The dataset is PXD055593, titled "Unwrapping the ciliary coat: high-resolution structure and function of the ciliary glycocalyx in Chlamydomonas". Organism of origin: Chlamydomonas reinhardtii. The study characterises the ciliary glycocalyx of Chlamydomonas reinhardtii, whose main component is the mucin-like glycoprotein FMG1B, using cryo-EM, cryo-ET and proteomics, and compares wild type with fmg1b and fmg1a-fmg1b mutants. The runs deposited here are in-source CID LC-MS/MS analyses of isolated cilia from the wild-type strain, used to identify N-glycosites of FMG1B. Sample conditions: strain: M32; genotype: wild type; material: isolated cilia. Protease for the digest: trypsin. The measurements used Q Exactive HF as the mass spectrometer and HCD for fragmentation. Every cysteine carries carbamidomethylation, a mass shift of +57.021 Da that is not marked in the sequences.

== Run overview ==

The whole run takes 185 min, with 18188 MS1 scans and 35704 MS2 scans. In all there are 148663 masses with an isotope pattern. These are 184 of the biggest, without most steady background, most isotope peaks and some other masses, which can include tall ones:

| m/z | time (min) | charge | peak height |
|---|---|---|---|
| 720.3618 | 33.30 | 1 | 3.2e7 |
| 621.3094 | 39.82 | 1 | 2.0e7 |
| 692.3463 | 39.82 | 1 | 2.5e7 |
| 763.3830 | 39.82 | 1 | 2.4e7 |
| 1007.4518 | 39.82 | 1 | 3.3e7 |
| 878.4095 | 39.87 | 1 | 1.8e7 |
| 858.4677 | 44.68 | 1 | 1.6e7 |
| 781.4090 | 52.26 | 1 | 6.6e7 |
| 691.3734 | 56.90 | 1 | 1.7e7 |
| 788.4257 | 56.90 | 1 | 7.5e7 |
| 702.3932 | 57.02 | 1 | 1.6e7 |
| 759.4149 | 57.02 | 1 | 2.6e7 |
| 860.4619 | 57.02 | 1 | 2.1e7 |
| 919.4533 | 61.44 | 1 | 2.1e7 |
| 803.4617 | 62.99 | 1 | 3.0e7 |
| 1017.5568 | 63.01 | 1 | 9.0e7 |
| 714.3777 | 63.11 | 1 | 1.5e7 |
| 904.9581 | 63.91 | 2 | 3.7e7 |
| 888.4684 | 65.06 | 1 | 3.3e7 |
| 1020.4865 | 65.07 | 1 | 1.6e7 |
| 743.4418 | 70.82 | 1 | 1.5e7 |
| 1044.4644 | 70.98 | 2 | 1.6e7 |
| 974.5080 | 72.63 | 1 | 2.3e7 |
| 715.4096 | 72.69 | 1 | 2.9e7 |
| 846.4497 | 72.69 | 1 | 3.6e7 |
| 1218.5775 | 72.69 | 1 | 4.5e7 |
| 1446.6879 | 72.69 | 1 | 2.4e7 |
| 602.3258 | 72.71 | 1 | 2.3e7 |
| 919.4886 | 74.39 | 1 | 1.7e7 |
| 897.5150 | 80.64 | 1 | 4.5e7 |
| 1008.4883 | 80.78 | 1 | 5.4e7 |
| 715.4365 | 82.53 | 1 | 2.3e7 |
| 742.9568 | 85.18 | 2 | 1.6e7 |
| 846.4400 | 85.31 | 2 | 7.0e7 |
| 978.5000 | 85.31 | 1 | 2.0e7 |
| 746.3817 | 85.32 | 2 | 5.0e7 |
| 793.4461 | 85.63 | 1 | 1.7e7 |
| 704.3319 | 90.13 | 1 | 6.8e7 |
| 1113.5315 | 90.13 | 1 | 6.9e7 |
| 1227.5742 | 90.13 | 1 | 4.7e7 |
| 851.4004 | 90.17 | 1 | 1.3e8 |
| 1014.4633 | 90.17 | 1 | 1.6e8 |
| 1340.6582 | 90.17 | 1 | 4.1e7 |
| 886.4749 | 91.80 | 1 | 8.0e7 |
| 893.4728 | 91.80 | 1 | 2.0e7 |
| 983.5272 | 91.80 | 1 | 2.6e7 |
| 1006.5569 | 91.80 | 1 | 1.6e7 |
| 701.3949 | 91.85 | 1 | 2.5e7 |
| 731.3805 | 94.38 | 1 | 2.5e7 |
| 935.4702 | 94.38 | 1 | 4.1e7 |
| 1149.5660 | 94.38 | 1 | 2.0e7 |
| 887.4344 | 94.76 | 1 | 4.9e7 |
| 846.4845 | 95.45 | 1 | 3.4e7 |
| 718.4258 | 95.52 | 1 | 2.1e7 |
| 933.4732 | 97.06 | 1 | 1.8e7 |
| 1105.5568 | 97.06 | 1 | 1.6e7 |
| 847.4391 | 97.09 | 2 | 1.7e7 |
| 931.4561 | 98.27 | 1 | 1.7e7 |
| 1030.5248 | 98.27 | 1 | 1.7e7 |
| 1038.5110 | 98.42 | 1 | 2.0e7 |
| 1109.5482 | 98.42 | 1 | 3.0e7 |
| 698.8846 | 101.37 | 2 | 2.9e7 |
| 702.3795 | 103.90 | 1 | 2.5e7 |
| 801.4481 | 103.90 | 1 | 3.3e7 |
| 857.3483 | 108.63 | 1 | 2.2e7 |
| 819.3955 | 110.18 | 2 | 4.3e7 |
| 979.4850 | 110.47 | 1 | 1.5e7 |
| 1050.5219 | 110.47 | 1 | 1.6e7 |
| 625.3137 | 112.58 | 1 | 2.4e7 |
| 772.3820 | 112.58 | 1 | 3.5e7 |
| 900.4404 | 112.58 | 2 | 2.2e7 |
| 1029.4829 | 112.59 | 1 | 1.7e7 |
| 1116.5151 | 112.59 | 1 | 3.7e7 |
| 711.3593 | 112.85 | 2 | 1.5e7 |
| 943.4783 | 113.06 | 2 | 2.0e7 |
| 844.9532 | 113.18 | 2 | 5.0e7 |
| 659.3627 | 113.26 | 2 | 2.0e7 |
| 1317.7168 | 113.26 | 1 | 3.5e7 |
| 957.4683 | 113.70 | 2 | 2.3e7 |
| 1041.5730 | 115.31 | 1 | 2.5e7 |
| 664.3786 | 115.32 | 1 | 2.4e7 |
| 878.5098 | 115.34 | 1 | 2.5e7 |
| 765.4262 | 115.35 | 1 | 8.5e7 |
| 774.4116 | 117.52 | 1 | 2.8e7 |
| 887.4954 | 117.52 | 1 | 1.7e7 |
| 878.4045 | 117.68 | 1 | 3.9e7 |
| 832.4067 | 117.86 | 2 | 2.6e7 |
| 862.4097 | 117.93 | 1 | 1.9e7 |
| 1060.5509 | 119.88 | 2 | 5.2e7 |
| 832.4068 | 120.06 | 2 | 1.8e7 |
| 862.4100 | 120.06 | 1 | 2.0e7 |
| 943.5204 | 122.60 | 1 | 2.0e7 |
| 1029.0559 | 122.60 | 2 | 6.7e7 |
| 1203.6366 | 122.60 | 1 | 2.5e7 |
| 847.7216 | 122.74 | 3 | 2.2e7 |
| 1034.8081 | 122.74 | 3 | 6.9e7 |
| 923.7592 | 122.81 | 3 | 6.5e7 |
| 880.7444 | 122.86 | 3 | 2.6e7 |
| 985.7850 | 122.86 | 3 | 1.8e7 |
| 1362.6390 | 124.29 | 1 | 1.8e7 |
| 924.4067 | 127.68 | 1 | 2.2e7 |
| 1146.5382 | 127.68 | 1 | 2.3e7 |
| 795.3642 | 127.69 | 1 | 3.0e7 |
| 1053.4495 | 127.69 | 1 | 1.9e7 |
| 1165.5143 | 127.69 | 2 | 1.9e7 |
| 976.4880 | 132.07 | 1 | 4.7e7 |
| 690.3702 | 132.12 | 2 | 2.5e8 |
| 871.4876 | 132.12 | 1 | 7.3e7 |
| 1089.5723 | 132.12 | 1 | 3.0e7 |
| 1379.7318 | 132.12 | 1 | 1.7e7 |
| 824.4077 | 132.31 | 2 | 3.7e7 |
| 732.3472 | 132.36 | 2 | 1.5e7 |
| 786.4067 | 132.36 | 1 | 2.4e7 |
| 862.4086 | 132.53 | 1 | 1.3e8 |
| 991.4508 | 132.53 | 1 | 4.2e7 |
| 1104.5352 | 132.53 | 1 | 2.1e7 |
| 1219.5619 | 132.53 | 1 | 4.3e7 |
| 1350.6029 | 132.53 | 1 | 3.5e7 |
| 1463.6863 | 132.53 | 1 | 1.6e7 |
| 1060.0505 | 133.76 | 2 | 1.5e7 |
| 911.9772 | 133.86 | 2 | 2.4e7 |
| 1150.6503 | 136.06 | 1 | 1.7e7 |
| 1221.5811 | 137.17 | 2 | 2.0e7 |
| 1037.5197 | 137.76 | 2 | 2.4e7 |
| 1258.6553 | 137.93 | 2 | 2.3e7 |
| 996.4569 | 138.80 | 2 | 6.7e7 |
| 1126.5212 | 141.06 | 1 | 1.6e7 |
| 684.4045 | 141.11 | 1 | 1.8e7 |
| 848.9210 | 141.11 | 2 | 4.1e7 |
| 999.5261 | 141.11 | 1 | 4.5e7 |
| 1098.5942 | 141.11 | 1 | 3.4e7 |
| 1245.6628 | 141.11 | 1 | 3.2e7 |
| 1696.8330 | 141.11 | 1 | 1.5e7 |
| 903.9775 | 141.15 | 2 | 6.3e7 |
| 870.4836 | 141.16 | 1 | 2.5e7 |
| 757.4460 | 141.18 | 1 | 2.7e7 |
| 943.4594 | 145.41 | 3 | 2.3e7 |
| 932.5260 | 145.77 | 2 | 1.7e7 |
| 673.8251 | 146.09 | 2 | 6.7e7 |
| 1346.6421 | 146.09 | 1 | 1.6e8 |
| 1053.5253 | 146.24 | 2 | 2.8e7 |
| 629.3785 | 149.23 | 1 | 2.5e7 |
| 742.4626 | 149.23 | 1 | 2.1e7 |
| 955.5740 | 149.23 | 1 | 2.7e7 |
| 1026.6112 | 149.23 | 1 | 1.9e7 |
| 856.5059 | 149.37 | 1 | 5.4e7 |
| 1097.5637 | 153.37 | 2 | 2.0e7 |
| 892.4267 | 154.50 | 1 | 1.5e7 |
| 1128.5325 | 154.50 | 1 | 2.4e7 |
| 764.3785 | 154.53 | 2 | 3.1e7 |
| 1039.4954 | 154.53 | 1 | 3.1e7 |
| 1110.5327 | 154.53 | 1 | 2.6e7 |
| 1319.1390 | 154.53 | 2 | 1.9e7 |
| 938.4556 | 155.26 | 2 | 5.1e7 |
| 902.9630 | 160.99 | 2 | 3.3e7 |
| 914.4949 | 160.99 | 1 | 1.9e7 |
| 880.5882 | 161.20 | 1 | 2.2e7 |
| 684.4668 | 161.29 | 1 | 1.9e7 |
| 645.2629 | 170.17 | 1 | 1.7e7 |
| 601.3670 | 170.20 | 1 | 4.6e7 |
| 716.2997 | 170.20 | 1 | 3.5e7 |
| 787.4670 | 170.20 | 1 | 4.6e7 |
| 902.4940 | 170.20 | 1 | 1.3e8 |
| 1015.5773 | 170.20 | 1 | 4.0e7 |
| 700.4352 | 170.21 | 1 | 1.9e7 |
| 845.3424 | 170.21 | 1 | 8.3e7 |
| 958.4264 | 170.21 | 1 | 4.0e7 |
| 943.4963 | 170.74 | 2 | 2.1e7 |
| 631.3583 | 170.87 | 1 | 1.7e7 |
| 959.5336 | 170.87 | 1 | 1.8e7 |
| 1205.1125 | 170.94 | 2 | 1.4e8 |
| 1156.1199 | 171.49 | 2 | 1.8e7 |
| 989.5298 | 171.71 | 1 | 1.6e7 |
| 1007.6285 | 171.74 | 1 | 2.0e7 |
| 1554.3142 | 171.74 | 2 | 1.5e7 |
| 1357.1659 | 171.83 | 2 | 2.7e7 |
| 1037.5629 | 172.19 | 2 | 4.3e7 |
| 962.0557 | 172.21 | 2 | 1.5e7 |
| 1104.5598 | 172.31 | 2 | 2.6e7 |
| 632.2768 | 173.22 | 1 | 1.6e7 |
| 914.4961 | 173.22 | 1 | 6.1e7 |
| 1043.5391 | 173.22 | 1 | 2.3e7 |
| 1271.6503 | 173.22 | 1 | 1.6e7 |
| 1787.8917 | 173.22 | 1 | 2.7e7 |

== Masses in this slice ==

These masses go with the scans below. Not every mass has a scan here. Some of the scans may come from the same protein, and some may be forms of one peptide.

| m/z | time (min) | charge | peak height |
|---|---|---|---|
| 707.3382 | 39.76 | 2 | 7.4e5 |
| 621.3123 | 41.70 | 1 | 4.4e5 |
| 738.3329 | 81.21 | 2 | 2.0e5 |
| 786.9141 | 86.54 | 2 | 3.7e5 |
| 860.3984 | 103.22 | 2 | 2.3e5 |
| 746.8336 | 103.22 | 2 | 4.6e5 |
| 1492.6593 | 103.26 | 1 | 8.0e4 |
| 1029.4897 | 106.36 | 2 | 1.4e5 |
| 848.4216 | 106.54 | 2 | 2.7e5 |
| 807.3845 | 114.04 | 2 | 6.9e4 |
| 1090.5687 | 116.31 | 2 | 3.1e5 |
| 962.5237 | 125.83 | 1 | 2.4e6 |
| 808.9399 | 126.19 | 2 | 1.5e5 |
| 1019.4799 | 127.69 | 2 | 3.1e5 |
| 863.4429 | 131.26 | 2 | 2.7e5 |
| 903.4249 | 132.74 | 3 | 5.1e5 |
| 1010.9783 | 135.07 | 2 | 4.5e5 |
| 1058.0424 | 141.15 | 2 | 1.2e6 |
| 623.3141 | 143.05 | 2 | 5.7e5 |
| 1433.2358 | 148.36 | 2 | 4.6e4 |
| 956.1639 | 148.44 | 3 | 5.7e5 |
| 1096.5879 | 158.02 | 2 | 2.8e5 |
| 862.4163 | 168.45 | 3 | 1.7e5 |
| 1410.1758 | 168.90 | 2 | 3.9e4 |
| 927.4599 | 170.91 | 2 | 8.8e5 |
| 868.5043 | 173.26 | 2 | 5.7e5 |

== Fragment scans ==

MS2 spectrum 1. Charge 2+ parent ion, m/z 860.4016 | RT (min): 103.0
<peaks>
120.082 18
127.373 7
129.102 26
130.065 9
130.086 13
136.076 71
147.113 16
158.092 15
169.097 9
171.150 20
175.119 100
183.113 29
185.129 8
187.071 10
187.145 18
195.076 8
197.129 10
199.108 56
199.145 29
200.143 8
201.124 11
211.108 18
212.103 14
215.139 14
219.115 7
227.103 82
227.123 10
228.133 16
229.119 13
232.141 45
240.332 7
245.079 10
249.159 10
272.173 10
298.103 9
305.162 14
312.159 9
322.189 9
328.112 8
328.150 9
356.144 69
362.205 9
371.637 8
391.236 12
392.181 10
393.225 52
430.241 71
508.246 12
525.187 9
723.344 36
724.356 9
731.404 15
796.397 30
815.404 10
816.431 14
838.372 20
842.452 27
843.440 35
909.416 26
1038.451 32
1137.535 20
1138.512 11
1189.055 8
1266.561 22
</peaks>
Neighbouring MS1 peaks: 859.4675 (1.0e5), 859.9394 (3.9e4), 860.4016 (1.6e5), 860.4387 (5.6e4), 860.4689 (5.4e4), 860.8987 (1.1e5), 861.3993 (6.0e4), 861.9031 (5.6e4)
Assigned peaks: 175.119 y1; 322.189 y2; 393.225 y3; 508.246 y4; 723.344 y6; 838.372 y7; 909.416 y8; 1038.451 y9; 1137.535 y10; 1266.561 y11; 228.133 b2; 158.092 y1-NH3; 305.162 y2-NH3; 211.108 b2-NH3; 356.144 internal-PEE; 120.082 imm(F)
Top candidate: LNPEEVEADTNDAFR (confidence 99%)
From: Dynein axonemal heavy chain 7 (CHLRE_02g141606v5, A0A2K3E486)

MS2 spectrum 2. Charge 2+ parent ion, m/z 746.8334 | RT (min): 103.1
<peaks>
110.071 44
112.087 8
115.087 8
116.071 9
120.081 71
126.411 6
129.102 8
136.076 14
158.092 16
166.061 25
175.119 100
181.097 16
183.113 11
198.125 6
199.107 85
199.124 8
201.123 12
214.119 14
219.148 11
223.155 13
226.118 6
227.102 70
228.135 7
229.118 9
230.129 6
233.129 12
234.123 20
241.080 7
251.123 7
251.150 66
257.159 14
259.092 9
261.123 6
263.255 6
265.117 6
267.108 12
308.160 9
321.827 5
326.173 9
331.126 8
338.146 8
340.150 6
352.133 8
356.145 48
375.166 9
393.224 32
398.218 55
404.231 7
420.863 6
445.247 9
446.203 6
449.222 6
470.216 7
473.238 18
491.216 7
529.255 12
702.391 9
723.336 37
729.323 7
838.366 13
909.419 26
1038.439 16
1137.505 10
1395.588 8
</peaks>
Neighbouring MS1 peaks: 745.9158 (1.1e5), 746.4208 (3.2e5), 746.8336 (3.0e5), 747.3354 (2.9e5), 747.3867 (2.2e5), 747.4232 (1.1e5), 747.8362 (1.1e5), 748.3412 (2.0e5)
Relative to scan 1, the neutral mass is about 227.14 Da lighter. The two peak together, so the shorter may have broken off the longer in the ion source. Shared peaks include that scan's y1, y3, y6, y7, y8 and y9.
Assigned peaks: 175.119 y1; 393.224 y3; 723.336 y6; 838.366 y7; 909.419 y8; 1038.439 y9; 1137.505 y10; 1395.588 y12; 227.102 b2; 356.145 b3; 158.092 y1-NH3; 491.216 y4-NH3; 446.203 y8-H2O^2; 199.107 a2; 201.123 internal-EV-CO; 229.118 internal-EV; 241.080 internal-EE-H2O; 259.092 internal-EE; 331.126 internal-DTN; 112.087 imm(R-NH3); 120.081 imm(F)
Top candidate: PEEVEADTNDAFR (confidence 99%)
From: Dynein axonemal heavy chain 7 (CHLRE_02g141606v5, A0A2K3E486)

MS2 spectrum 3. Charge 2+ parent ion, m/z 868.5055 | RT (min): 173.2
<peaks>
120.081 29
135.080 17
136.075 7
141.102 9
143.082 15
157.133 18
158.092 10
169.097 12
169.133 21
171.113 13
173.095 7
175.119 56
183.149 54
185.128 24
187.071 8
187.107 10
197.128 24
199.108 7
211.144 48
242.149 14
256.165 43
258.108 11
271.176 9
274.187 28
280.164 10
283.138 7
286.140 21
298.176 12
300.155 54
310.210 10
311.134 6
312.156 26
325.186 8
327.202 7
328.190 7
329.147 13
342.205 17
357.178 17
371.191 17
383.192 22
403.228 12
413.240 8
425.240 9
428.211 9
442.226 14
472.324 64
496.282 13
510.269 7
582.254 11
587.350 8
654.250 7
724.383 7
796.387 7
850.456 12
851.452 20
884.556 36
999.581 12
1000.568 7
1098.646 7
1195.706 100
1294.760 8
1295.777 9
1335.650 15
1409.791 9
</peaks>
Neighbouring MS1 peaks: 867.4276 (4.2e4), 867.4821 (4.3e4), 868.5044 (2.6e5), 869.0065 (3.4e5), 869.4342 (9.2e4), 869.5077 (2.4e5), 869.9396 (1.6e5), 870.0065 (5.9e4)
Assigned peaks: 175.119 y1; 472.324 y4; 587.350 y5; 884.556 y8; 999.581 y9; 1098.646 y10; 1195.706 y11; 1294.760 y12; 1409.791 y13; 143.082 b2; 256.165 b3; 327.202 b4; 442.226 b5; 158.092 y1-NH3; 271.176 y2-NH3; 286.140 internal-ADV; 300.155 internal-LAD; 312.156 internal-DVP; 371.191 internal-ALAD; 383.192 internal-ADVP; 413.240 internal-DALL
Top candidate: AALADVPVDALLDAILR (confidence 99%)
From: Dynein axonemal heavy chain 7 (CHLRE_02g141606v5, A0A2K3E486)

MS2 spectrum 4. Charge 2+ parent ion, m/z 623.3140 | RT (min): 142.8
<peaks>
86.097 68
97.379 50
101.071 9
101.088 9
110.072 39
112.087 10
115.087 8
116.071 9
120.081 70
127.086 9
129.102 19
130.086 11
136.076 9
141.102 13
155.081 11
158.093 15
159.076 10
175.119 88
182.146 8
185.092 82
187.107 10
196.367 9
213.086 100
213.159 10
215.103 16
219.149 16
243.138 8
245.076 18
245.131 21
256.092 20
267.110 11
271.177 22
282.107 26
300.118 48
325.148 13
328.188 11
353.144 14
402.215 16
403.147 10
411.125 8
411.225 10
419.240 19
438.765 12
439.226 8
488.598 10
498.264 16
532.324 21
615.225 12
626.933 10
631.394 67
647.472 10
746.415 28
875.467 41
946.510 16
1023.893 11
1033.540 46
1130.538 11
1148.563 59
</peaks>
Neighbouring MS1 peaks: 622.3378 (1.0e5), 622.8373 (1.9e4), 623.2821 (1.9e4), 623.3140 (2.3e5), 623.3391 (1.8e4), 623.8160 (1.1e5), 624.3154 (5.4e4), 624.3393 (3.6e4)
Assigned peaks: 175.119 y1; 419.240 y3; 532.324 y4; 631.394 y5; 746.415 y6; 875.467 y7; 946.510 y8; 1033.540 y9; 1148.563 y10; 213.086 b2; 300.118 b3; 615.225 b6; 158.093 y1-NH3; 271.177 y2-NH3; 402.215 y3-NH3; 1130.538 y10-H2O; 282.107 b3-H2O; 353.144 b4-H2O; 185.092 a2; 159.076 internal-SA; 187.107 internal-DV-CO; 213.159 internal-VL; 215.103 internal-DV; 245.076 internal-ED; 245.131 internal-LM; 328.188 internal-DVL; 403.147 internal-DSAE; 86.097 imm(L/I); 112.087 imm(R-NH3)
Top candidate: PDSAEDVLMLR (confidence 99%)
From: Dynein axonemal heavy chain 7 (CHLRE_02g141606v5, A0A2K3E486)

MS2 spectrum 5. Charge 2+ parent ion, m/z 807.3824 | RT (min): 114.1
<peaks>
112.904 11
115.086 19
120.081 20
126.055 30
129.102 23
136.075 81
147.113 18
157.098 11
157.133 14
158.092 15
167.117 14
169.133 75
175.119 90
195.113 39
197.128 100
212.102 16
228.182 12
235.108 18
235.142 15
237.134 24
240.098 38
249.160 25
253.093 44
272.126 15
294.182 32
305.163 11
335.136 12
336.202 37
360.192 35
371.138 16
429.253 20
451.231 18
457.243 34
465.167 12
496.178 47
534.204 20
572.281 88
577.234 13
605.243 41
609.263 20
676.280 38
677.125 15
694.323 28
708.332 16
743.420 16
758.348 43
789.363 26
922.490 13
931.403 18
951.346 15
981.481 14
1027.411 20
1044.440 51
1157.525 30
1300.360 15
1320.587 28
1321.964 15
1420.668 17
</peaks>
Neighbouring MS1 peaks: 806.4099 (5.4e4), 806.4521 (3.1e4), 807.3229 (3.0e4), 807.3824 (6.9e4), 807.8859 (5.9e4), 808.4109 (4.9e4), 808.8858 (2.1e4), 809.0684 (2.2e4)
Assigned peaks: 175.119 y1; 572.281 y4; 758.348 y6; 1044.440 y9; 1157.525 y10; 1320.587 y11; 195.113 b2; 294.182 b3; 457.243 b4; 158.092 y1-NH3; 1027.411 y9-NH3; 167.117 a2; 429.253 a4; 360.192 internal-PVY; 136.075 imm(Y)
Top candidate: PPVYINGDADAYYR (confidence 99%)
From: Dynein axonemal heavy chain 7 (CHLRE_02g141606v5, A0A2K3E486)

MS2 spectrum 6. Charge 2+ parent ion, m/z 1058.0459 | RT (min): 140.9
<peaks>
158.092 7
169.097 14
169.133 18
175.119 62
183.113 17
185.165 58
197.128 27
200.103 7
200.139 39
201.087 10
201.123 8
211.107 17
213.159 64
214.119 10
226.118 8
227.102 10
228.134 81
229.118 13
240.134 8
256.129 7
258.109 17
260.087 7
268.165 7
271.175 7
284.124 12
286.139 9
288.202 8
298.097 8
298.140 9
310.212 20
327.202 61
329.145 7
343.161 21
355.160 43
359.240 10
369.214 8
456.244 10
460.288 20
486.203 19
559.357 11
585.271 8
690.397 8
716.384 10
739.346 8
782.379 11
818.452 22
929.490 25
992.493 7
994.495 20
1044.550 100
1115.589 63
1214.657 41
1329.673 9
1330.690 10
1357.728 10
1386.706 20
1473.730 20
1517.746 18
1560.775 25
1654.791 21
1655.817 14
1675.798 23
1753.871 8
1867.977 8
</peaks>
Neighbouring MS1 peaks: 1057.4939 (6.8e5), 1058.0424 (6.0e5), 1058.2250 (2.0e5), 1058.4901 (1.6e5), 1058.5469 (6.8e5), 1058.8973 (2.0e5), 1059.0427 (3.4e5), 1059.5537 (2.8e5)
Assigned peaks: 175.119 y1; 288.202 y2; 359.240 y3; 460.288 y4; 559.357 y5; 690.397 y6; 818.452 y7; 1044.550 y9; 1115.589 y10; 1214.657 y11; 1329.673 y12; 1386.706 y13; 1473.730 y14; 1560.775 y15; 1675.798 y16; 213.159 b2; 327.202 b3; 158.092 y1-NH3; 271.175 y2-NH3; 929.490 y8-H2O; 185.165 a2; 169.097 internal-AP; 183.113 internal-VT-H2O; 200.139 internal-LN-CO; 201.123 internal-VT; 227.102 internal-PE; 228.134 internal-LN; 229.118 internal-LD; 258.109 internal-EQ; 260.087 internal-SGD; 268.165 internal-VAP; 286.139 internal-DVA; 298.140 internal-APE; 343.161 internal-NLD; 355.160 internal-PEQ; 456.244 internal-LNLD; 486.203 internal-PEQM; 585.271 internal-PEQMV
Top candidate: VLNLDSSGDVAPEQMVTALR (confidence 99%)
From: Dynein axonemal heavy chain 7 (CHLRE_02g141606v5, A0A2K3E486)

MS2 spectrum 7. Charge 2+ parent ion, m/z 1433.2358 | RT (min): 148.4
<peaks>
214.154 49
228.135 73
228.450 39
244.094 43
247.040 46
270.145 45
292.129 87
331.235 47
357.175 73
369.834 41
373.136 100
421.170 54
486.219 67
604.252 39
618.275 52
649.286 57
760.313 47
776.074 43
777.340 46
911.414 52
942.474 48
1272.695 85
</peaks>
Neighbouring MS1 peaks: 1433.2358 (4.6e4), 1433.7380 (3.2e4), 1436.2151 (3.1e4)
Assigned peaks: 331.235 y3; 1272.695 y12; 228.135 b2; 357.175 b3; 486.219 b4; 649.286 b5; 777.340 b6; 760.313 b6-NH3; 244.094 internal-NE; 292.129 internal-YQ; 373.136 internal-NEE; 421.170 internal-EYQ
Top candidate: INEEYQIMTGEVGKPSTTAEELLALK with an M+1 precursor (confidence 90%)
From: Dynein axonemal heavy chain 7 (CHLRE_02g141606v5, A0A2K3E486)

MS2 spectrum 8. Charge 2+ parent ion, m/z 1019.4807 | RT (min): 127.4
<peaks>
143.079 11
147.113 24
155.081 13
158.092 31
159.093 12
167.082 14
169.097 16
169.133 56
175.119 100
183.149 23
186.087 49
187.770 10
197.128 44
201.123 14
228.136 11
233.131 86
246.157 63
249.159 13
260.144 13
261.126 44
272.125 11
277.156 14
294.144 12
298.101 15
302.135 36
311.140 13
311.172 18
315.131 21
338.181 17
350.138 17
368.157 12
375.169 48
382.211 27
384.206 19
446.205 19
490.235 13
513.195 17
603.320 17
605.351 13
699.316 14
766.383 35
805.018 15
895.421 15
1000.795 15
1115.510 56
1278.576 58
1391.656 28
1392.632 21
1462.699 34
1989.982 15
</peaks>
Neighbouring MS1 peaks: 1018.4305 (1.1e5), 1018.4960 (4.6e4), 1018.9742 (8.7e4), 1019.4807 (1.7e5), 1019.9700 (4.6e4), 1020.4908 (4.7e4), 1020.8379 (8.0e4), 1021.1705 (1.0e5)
Assigned peaks: 175.119 y1; 490.235 y5; 603.320 y6; 766.383 y7; 895.421 y8; 1115.510 y10; 1278.576 y11; 1391.656 y12; 1462.699 y13; 261.126 b2; 375.169 b3; 446.205 b4; 158.092 y1-NH3; 197.128 b2-CH4SO; 311.172 b3-CH4SO; 233.131 a2; 186.087 internal-NA; 228.136 internal-IN; 249.159 internal-LY-CO; 272.125 internal-AEA; 277.156 internal-LY; 315.131 internal-NAE; 513.195 internal-YGYE
Top candidate: M(+15.99)INAEALYGYEYLGNSGR with an M+1 precursor (confidence 99%)
From: Dynein axonemal heavy chain 7 (CHLRE_02g141606v5, A0A2K3E486)

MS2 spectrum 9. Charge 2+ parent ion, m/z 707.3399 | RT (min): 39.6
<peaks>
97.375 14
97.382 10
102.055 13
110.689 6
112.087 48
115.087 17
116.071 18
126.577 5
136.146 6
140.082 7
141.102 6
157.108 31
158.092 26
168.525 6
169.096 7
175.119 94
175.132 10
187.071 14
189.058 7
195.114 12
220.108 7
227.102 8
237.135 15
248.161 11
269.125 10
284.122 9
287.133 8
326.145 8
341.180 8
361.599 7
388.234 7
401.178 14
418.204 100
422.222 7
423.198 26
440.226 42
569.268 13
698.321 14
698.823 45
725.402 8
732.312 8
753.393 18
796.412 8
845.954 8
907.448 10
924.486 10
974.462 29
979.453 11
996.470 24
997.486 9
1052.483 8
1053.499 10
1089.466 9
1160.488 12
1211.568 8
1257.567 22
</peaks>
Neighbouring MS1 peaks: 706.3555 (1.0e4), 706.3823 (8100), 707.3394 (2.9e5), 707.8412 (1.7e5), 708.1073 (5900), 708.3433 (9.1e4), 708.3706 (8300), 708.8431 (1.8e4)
Assigned peaks: 175.119 y1; 418.204 y4; 974.462 y10; 1089.466 y11; 1257.567 y13; 440.226 b4; 569.268 b5; 753.393 b7; 996.470 b10; 1053.499 b11; 157.108 y1-H2O; 158.092 y1-NH3; 287.133 y2-NH3; 401.178 y4-NH3; 237.135 b2-NH3; 422.222 b4-H2O; 423.198 b4-NH3; 979.453 b10-NH3; 698.321 parent-H2O^2; 698.823 parent-NH3^2; 141.102 internal-PA-CO; 169.096 internal-PA; 187.071 internal-AD; 284.122 internal-PAD; 102.055 imm(E); 112.087 imm(R-NH3)
Top candidate: RPADELAAGDGGER (confidence 99%)
From: Dynein axonemal heavy chain 7 (CHLRE_02g141606v5, A0A2K3E486)

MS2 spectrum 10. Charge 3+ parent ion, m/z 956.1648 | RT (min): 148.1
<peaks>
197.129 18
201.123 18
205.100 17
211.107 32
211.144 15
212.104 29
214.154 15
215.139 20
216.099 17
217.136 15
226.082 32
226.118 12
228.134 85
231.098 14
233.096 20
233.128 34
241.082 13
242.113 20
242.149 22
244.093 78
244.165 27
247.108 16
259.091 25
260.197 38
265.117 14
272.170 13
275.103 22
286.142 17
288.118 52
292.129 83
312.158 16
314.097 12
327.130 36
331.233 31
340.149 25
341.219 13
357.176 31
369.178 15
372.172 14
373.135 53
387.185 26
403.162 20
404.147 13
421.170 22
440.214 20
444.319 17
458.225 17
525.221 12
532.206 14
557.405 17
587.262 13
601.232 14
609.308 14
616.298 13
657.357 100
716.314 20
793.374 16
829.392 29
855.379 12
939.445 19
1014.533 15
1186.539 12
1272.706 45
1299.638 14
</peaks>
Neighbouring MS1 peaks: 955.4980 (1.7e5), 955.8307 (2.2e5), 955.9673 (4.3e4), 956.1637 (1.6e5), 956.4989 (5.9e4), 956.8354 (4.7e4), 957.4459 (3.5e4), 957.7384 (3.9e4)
Assigned peaks: 260.197 y2; 331.233 y3; 444.319 y4; 557.405 y5; 1272.706 y12; 228.134 b2; 357.176 b3; 939.445 b17^2; 211.107 b2-NH3; 340.149 b3-NH3; 286.142 internal-GEV; 288.118 internal-TGE; 373.135 internal-NEE; 387.185 internal-TGEV; 403.162 internal-EYQ-H2O; 421.170 internal-EYQ; 458.225 internal-PSTTA; 587.262 internal-PSTTAE
Top candidate: INEEYQIMTGEVGKPSTTAEELLALK with an M+2 precursor (confidence 90%)
From: Dynein axonemal heavy chain 7 (CHLRE_02g141606v5, A0A2K3E486)

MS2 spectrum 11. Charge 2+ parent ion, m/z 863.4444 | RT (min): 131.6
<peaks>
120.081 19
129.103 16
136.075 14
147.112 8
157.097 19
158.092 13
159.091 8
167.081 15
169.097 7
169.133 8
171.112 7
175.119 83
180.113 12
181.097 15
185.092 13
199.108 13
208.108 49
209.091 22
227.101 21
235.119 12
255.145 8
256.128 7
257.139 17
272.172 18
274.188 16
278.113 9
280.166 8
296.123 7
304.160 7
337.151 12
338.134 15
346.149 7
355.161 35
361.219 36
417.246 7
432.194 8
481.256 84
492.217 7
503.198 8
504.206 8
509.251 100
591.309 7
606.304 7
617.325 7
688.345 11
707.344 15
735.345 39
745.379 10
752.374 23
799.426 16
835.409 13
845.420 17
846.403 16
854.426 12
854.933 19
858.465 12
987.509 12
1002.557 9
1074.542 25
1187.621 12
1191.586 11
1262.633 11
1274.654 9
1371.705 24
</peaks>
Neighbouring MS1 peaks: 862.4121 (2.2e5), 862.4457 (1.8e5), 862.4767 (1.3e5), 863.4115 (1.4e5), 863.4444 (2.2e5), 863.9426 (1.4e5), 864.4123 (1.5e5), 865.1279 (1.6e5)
Assigned peaks: 175.119 y1; 304.160 y2; 417.246 y3; 617.325 y5; 745.379 y6; 858.465 y7; 987.509 y8; 1074.542 y9; 1187.621 y10; 1274.654 y11; 1371.705 y12; 355.161 b3; 158.092 y1-NH3; 208.108 b2-H2O; 209.091 b2-NH3; 337.151 b3-H2O; 338.134 b3-NH3; 854.426 parent-H2O^2; 854.933 parent-NH3^2
Top candidate: QPEPSLSELQAEIER (confidence 99%)
From: Dynein axonemal heavy chain 7 (CHLRE_02g141606v5, A0A2K3E486)

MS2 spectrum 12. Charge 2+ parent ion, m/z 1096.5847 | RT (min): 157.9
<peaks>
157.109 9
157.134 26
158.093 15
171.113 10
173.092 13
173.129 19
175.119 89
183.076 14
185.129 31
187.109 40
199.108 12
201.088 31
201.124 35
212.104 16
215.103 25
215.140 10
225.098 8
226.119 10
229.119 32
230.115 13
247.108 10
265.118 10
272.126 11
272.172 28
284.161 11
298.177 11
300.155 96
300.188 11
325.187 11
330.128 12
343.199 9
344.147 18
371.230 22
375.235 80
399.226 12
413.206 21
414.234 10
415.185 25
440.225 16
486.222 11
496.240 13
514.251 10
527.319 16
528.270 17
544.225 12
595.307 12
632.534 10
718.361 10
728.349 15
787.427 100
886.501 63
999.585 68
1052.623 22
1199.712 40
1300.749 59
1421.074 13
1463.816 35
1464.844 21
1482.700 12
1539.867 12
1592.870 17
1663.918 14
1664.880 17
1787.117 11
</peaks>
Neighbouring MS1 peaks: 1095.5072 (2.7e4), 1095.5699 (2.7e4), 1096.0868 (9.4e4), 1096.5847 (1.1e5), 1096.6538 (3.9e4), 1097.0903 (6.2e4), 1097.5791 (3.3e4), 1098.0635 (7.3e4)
Assigned peaks: 175.119 y1; 375.235 y3; 787.427 y7; 886.501 y8; 999.585 y9; 1199.712 y11; 1300.749 y12; 1463.816 y13; 1592.870 y14; 1663.918 y15; 185.129 b2; 300.155 b3; 399.226 b4; 528.270 b5; 728.349 b7; 157.109 y1-H2O; 158.093 y1-NH3; 157.134 a2; 371.230 a4; 171.113 internal-PT-CO; 173.092 internal-EA-CO; 173.129 internal-SI-CO; 183.076 internal-EA-H2O; 187.109 internal-DV-CO; 199.108 internal-PT; 201.088 internal-EA; 201.124 internal-SI; 215.103 internal-DV; 229.119 internal-LD; 247.108 internal-YT-H2O; 265.118 internal-YT; 298.177 internal-VPT; 330.128 internal-EAE; 344.147 internal-DVE; 413.206 internal-PTVD; 415.185 internal-DVEA; 514.251 internal-PTVDT
Top candidate: ALDVEAEYTSIIVPTVDTVR with an M+1 precursor (confidence 99%)
From: Dynein axonemal heavy chain 7 (CHLRE_02g141606v5, A0A2K3E486)

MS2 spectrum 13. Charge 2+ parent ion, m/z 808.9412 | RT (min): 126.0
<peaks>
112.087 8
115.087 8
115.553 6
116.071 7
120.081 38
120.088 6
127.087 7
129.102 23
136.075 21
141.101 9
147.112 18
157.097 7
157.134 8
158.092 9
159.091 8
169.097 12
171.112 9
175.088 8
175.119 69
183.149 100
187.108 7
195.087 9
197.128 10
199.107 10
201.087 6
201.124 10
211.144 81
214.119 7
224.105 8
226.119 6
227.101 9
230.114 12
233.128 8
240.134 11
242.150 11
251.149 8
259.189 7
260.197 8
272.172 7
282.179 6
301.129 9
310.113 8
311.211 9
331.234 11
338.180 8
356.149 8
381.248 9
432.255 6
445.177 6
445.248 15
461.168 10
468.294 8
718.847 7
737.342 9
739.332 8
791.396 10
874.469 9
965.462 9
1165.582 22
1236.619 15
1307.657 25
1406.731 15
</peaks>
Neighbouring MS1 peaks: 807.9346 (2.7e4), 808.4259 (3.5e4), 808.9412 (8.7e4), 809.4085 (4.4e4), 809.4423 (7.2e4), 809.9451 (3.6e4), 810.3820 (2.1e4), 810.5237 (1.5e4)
Assigned peaks: 175.119 y1; 445.248 y4; 965.462 y8; 1165.582 y10; 1236.619 y11; 1307.657 y12; 1406.731 y13; 211.144 b2; 381.248 b4; 158.092 y1-NH3; 183.149 a2; 171.112 internal-VA; 201.087 internal-EA; 201.124 internal-SL; 230.114 internal-AAS; 242.150 internal-VAA; 112.087 imm(R-NH3); 136.075 imm(Y)
Top candidate: PLVAASLEVYEAAQR (confidence 99%)
From: Dynein axonemal heavy chain 7 (CHLRE_02g141606v5, A0A2K3E486)

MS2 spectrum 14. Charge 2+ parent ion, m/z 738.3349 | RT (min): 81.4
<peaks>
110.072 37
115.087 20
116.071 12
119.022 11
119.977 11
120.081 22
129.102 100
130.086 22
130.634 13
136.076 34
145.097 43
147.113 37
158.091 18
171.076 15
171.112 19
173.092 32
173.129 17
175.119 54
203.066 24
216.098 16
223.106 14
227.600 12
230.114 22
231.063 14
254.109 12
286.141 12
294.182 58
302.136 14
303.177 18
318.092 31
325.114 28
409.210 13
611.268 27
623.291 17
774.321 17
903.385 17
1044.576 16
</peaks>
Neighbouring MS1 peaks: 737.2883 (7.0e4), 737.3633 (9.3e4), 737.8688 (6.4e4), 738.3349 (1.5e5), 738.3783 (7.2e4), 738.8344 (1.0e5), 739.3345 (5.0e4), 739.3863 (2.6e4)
Assigned peaks: 147.113 y1; 294.182 y2; 409.210 y3; 611.268 y5; 774.321 y6; 903.385 y7; 171.112 b2; 286.141 b3; 129.102 y1-H2O; 130.086 y1-NH3; 318.092 internal-SDD; 120.081 imm(F); 136.076 imm(Y)
Top candidate: LGDSTVEYSDDFK (confidence 99%)
From: Dynein axonemal heavy chain 7 (CHLRE_02g141606v5, A0A2K3E486)

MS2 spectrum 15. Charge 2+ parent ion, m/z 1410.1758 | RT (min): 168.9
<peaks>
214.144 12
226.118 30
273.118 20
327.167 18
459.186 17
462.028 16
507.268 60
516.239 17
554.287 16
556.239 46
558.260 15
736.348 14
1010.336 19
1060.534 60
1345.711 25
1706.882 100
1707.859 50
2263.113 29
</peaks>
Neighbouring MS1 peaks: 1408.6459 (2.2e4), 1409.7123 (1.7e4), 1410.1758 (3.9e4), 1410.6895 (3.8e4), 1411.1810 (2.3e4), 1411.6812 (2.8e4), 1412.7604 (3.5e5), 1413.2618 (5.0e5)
Assigned peaks: 507.268 y4; 1060.534 y9; 1345.711 y12; 1706.882 y15; 273.118 b3; 459.186 b5; 558.260 b6; 226.118 internal-PQ; 556.239 internal-PQGGTD
Top candidate: SGQADVPQGGTDPYTATLPEVLDNFAR (confidence 90%)
From: Dynein axonemal heavy chain 7 (CHLRE_02g141606v5, A0A2K3E486)

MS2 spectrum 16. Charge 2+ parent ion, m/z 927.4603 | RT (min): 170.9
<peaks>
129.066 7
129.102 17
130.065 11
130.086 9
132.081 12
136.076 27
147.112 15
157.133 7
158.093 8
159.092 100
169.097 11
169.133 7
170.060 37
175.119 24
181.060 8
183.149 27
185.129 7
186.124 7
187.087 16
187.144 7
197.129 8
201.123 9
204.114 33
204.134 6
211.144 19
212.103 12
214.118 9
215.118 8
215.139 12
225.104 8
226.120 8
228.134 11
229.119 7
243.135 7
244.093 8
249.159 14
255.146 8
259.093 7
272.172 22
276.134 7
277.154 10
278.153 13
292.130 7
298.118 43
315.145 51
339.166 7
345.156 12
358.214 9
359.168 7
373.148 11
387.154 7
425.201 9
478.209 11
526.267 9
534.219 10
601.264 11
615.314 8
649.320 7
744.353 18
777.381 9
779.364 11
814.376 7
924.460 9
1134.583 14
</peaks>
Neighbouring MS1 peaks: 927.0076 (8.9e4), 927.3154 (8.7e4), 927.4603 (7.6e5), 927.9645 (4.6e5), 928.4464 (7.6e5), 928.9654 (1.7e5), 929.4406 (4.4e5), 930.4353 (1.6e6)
Assigned peaks: 147.112 y1; 278.153 y2; 649.320 y5; 777.381 y7; 924.460 y8; 315.145 b2; 478.209 b3; 129.102 y1-H2O; 130.086 y1-NH3; 298.118 b2-NH3; 276.134 internal-FGA; 358.214 internal-PIF; 387.154 internal-GAEE; 615.314 internal-PIFGAE; 136.076 imm(Y); 159.092 imm(W)
Top candidate: WQYLEPIFGAEEIMK (confidence 99%)
From: Dynein axonemal heavy chain 7 (CHLRE_02g141606v5, A0A2K3E486)

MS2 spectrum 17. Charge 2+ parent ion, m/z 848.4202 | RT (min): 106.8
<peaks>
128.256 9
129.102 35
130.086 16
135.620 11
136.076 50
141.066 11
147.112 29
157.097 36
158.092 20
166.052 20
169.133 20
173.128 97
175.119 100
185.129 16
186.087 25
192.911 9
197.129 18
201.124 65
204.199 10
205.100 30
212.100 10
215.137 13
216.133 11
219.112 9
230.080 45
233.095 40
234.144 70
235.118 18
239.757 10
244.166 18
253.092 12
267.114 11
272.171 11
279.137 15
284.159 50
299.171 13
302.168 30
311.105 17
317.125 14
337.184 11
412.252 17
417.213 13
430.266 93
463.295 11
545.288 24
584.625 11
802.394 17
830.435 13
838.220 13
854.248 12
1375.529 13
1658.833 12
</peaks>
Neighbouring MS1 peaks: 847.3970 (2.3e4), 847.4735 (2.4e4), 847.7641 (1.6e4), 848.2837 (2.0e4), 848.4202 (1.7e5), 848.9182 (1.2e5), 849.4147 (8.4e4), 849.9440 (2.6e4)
Assigned peaks: 147.112 y1; 234.144 y2; 430.266 y4; 545.288 y5; 802.394 y8; 201.124 b2; 302.168 b3; 129.102 y1-H2O; 130.086 y1-NH3; 216.133 y2-H2O; 412.252 y4-H2O; 284.159 b3-H2O; 173.128 a2; 158.092 internal-GQ-CO; 169.133 internal-PV-CO; 186.087 internal-GQ; 197.129 internal-PV; 205.100 internal-TM-CO; 215.137 internal-IT; 233.095 internal-TM; 299.171 internal-GQL; 317.125 internal-MGQ; 136.076 imm(Y)
Top candidate: SITMGQLYGAEDPVSK (confidence 90%)
From: Dynein axonemal heavy chain 7 (CHLRE_02g141606v5, A0A2K3E486)

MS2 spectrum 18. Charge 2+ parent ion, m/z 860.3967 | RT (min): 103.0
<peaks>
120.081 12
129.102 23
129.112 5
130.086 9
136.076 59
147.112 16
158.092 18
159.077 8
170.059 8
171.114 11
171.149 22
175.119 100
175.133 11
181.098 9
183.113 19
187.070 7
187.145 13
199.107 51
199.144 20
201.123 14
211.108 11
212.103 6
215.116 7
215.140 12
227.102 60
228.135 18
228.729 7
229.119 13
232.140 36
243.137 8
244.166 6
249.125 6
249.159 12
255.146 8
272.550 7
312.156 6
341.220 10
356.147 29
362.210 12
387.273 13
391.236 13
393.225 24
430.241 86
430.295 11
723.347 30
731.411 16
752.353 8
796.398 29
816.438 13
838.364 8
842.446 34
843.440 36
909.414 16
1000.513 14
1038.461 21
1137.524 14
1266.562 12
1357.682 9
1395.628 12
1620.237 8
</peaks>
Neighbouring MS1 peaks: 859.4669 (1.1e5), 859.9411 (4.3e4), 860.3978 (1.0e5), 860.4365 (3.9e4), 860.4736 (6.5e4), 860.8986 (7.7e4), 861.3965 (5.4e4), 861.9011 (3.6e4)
Same precursor as scan 1 and at about the same time. Shared peaks include scan 1's y1, y3, y6, y7, y8, y9, y10 and y11.
Assigned peaks: 175.119 y1; 393.225 y3; 723.347 y6; 838.364 y7; 909.414 y8; 1038.461 y9; 1137.524 y10; 1266.562 y11; 1395.628 y12; 228.135 b2; 158.092 y1-NH3; 211.108 b2-NH3; 356.147 internal-PEE; 120.081 imm(F)
Top candidate: LNPEEVEADTNDAFR (confidence 99%)
From: Dynein axonemal heavy chain 7 (CHLRE_02g141606v5, A0A2K3E486)

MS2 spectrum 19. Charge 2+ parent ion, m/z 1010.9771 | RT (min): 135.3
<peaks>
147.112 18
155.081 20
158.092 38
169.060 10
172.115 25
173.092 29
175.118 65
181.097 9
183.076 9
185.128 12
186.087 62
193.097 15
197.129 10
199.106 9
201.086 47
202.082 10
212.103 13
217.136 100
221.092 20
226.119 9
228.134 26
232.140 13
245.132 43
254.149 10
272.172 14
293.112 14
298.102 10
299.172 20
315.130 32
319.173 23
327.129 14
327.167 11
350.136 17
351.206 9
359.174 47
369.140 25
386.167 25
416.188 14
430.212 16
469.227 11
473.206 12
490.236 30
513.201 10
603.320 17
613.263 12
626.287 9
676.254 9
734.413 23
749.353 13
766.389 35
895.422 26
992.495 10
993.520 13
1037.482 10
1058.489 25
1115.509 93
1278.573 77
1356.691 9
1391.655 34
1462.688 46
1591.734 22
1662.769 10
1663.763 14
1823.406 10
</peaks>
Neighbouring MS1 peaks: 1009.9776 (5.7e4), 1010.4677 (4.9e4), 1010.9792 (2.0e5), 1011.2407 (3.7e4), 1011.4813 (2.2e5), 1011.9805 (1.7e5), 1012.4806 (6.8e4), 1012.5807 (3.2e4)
Assigned peaks: 175.118 y1; 232.140 y2; 319.173 y3; 490.236 y5; 603.320 y6; 766.389 y7; 895.422 y8; 1058.489 y9; 1115.509 y10; 1278.573 y11; 1391.655 y12; 1462.688 y13; 1591.734 y14; 1662.769 y15; 245.132 b2; 359.174 b3; 430.212 b4; 158.092 y1-NH3; 416.188 y4-NH3; 473.206 y5-NH3; 749.353 y7-NH3; 613.263 b6-NH3; 217.136 a2; 173.092 internal-AE-CO; 183.076 internal-AE-H2O; 185.128 internal-AL; 186.087 internal-NA; 193.097 internal-YG-CO; 201.086 internal-AE; 202.082 internal-NS; 221.092 internal-YG; 228.134 internal-IN; 293.112 internal-YE; 299.172 internal-INA; 315.130 internal-NAE; 350.136 internal-GYE; 386.167 internal-NAEA; 1663.763 y15+i
Top candidate: MINAEALYGYEYLGNSGR (confidence 99%)
From: Dynein axonemal heavy chain 7 (CHLRE_02g141606v5, A0A2K3E486)

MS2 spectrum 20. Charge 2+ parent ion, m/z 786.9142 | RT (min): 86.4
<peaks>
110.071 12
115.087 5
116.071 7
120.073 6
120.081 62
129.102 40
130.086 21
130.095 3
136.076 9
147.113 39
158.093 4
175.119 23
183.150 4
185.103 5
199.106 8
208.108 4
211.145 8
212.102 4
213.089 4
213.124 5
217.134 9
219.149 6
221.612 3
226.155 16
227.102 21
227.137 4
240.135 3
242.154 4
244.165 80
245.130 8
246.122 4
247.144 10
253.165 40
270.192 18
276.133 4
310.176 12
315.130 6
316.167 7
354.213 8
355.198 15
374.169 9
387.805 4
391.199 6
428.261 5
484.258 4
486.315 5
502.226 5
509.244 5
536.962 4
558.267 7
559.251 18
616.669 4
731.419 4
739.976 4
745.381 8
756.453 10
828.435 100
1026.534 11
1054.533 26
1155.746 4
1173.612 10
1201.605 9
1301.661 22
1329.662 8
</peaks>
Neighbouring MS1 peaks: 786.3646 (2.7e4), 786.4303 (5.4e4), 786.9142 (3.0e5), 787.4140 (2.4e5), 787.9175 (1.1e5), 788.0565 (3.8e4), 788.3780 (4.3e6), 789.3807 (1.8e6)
Assigned peaks: 147.113 y1; 244.165 y2; 745.381 y6; 270.192 b2; 828.435 b7; 1054.533 b9; 1201.605 b10; 1329.662 b11; 129.102 y1-H2O; 130.086 y1-NH3; 226.155 y2-H2O; 227.137 y2-NH3; 354.213 y3-H2O; 355.198 y3-NH3; 253.165 b2-NH3; 1026.534 a9; 1173.612 a10; 1301.661 a11; 199.106 internal-PE-CO; 213.089 internal-DP; 217.134 internal-PF-CO; 227.102 internal-PE; 245.130 internal-PF; 276.133 internal-FQ; 315.130 internal-AQD; 316.167 internal-PFA; 374.169 internal-PEF; 502.226 internal-PEFQ; 559.251 internal-PFAQD; 120.081 imm(F)
Top candidate: IRPFAQDPEFQPK (confidence 99%)
From: Dynein axonemal heavy chain 7 (CHLRE_02g141606v5, A0A2K3E486)

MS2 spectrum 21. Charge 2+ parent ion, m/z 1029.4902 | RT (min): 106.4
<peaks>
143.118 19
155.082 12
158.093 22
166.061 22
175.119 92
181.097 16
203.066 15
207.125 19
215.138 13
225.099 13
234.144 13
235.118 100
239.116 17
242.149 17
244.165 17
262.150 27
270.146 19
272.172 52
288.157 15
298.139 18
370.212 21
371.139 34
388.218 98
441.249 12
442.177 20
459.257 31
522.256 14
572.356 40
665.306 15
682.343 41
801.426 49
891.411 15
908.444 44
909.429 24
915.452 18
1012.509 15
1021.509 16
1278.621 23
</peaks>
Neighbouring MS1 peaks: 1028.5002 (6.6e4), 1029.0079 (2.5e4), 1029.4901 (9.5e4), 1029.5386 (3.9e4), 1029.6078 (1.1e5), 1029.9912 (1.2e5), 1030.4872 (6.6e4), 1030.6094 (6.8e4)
Assigned peaks: 175.119 y1; 262.150 y2; 682.343 y5; 908.444 y7; 1021.509 y8; 1278.621 y10; 203.066 b2; 158.093 y1-NH3; 891.411 y7-NH3; 298.139 b3-H2O; 288.157 a3
Top candidate: DSLEPHTEQLPEPWHSR (confidence 90%)
From: Dynein axonemal heavy chain 7 (CHLRE_02g141606v5, A0A2K3E486)

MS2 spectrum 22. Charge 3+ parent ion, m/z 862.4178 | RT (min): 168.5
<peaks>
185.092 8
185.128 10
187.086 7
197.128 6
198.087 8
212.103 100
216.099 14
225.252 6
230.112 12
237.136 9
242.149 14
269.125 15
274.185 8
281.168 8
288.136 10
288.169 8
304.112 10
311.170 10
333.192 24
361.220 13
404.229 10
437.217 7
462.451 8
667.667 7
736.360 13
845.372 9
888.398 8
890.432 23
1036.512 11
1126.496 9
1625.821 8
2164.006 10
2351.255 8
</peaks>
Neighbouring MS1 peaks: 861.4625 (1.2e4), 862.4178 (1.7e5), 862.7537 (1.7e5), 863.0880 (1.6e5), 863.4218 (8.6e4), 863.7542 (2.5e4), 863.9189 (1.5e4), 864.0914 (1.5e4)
Assigned peaks: 333.192 y2; 404.229 y3; 890.432 y8; 1625.821 y15; 230.112 b3; 437.217 y8-NH3^2; 212.103 b3-H2O; 2164.006 b22-H2O; 185.128 internal-AL; 198.087 internal-NT-H2O; 216.099 internal-NT; 237.136 internal-HV; 242.149 internal-ALG; 288.136 internal-TW; 304.112 internal-SDT
Top candidate: ASALGASDTWADLAEHVAANTEAWK (confidence 60%)
From: Dynein axonemal heavy chain 7 (CHLRE_02g141606v5, A0A2K3E486), if the peptide is right

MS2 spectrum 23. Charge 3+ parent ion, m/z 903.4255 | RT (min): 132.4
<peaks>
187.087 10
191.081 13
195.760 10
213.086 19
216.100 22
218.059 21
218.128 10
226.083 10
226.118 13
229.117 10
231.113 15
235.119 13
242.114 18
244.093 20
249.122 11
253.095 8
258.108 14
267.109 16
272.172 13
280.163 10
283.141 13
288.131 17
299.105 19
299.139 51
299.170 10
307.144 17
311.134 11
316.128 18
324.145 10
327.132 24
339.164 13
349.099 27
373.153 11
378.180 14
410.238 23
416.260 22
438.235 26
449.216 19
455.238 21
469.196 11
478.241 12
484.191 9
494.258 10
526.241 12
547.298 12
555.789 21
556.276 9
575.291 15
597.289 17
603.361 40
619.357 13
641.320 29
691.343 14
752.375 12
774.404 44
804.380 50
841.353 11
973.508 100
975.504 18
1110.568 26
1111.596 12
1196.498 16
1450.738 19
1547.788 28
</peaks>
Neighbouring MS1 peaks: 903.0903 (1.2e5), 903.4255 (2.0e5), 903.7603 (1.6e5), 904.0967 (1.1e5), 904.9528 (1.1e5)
Assigned peaks: 619.357 y5; 973.508 y8; 1110.568 y9; 555.789 y9^2; 1450.738 y13; 1547.788 y14; 774.404 y14^2; 327.132 b2; 299.139 a2; 242.114 internal-PSG; 339.164 internal-PPSG; 438.235 internal-PPSGV; 478.241 internal-PSGVH; 575.291 internal-PPSGVH
Top candidate: YYWEFNEQPPSGVHPQETLMVR with an M+1 precursor (confidence 55%) / YYWEFN(+0.98)EQPPSGVHPQETLMVR (confidence 30%) / YYWEFNEQ(+0.98)PPSGVHPQETLMVR (confidence 5%)
The extra dalton could be deamidation or an isotope peak.
From: Dynein axonemal heavy chain 7 (CHLRE_02g141606v5, A0A2K3E486)

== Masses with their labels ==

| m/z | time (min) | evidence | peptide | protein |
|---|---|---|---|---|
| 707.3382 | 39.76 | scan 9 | RPADELAAGDGGER | Dynein axonemal heavy chain 7 (A0A2K3E486) |
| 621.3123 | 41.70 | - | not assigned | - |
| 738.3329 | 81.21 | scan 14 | LGDSTVEYSDDFK | Dynein axonemal heavy chain 7 (A0A2K3E486) |
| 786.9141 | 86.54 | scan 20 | IRPFAQDPEFQPK | Dynein axonemal heavy chain 7 (A0A2K3E486) |
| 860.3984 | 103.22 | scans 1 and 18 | LNPEEVEADTNDAFR | Dynein axonemal heavy chain 7 (A0A2K3E486) |
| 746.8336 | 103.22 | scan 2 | PEEVEADTNDAFR | Dynein axonemal heavy chain 7 (A0A2K3E486) |
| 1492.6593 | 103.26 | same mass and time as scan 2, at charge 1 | PEEVEADTNDAFR | Dynein axonemal heavy chain 7 (A0A2K3E486) |
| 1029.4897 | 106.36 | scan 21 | DSLEPHTEQLPEPWHSR | Dynein axonemal heavy chain 7 (A0A2K3E486) |
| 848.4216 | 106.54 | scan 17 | SITMGQLYGAEDPVSK | Dynein axonemal heavy chain 7 (A0A2K3E486) |
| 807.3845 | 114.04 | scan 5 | PPVYINGDADAYYR | Dynein axonemal heavy chain 7 (A0A2K3E486) |
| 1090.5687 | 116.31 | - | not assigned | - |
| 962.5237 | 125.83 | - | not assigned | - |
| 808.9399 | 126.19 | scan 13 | PLVAASLEVYEAAQR | Dynein axonemal heavy chain 7 (A0A2K3E486) |
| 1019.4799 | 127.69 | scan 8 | M(+15.99)INAEALYGYEYLGNSGR with an M+1 precursor | Dynein axonemal heavy chain 7 (A0A2K3E486) |
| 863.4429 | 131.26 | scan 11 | QPEPSLSELQAEIER | Dynein axonemal heavy chain 7 (A0A2K3E486) |
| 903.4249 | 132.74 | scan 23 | YYWEFNEQPPSGVHPQETLMVR with an M+1 precursor (uncertain) | Dynein axonemal heavy chain 7 (A0A2K3E486) |
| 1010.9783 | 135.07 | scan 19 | MINAEALYGYEYLGNSGR | Dynein axonemal heavy chain 7 (A0A2K3E486) |
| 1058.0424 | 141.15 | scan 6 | VLNLDSSGDVAPEQMVTALR | Dynein axonemal heavy chain 7 (A0A2K3E486) |
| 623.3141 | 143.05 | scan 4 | PDSAEDVLMLR | Dynein axonemal heavy chain 7 (A0A2K3E486) |
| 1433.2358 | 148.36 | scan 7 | INEEYQIMTGEVGKPSTTAEELLALK with an M+1 precursor | Dynein axonemal heavy chain 7 (A0A2K3E486) |
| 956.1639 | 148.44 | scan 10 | INEEYQIMTGEVGKPSTTAEELLALK with an M+2 precursor | Dynein axonemal heavy chain 7 (A0A2K3E486) |
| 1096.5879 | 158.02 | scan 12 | ALDVEAEYTSIIVPTVDTVR with an M+1 precursor | Dynein axonemal heavy chain 7 (A0A2K3E486) |
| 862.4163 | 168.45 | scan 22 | ASALGASDTWADLAEHVAANTEAWK (uncertain) | Dynein axonemal heavy chain 7 (A0A2K3E486), if the peptide is right |
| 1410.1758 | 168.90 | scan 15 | SGQADVPQGGTDPYTATLPEVLDNFAR | Dynein axonemal heavy chain 7 (A0A2K3E486) |
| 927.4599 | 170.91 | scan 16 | WQYLEPIFGAEEIMK | Dynein axonemal heavy chain 7 (A0A2K3E486) |
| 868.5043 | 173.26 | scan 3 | AALADVPVDALLDAILR | Dynein axonemal heavy chain 7 (A0A2K3E486) |

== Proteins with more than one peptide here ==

- Scans 1, 2, 3, 4, 5, 6, 7, 8, 9, 10, 11, 12, 13, 14, 15, 16, 17, 18, 19, 20, 21 and 23: 19 peptides of Dynein axonemal heavy chain 7 (CHLRE_02g141606v5, A0A2K3E486). These scans cover residues 34-60, 203-216, 223-239, 438-451, 624-638, 696-721, 901-915, 1106-1120, 1391-1430, 1650-1660, 1779-1794, 2069-2088, 2281-2295, 2377-2396, 2894-2906, 3191-3203 and 3489-3505 of its 4152 residues. Scan 22 may belong here too.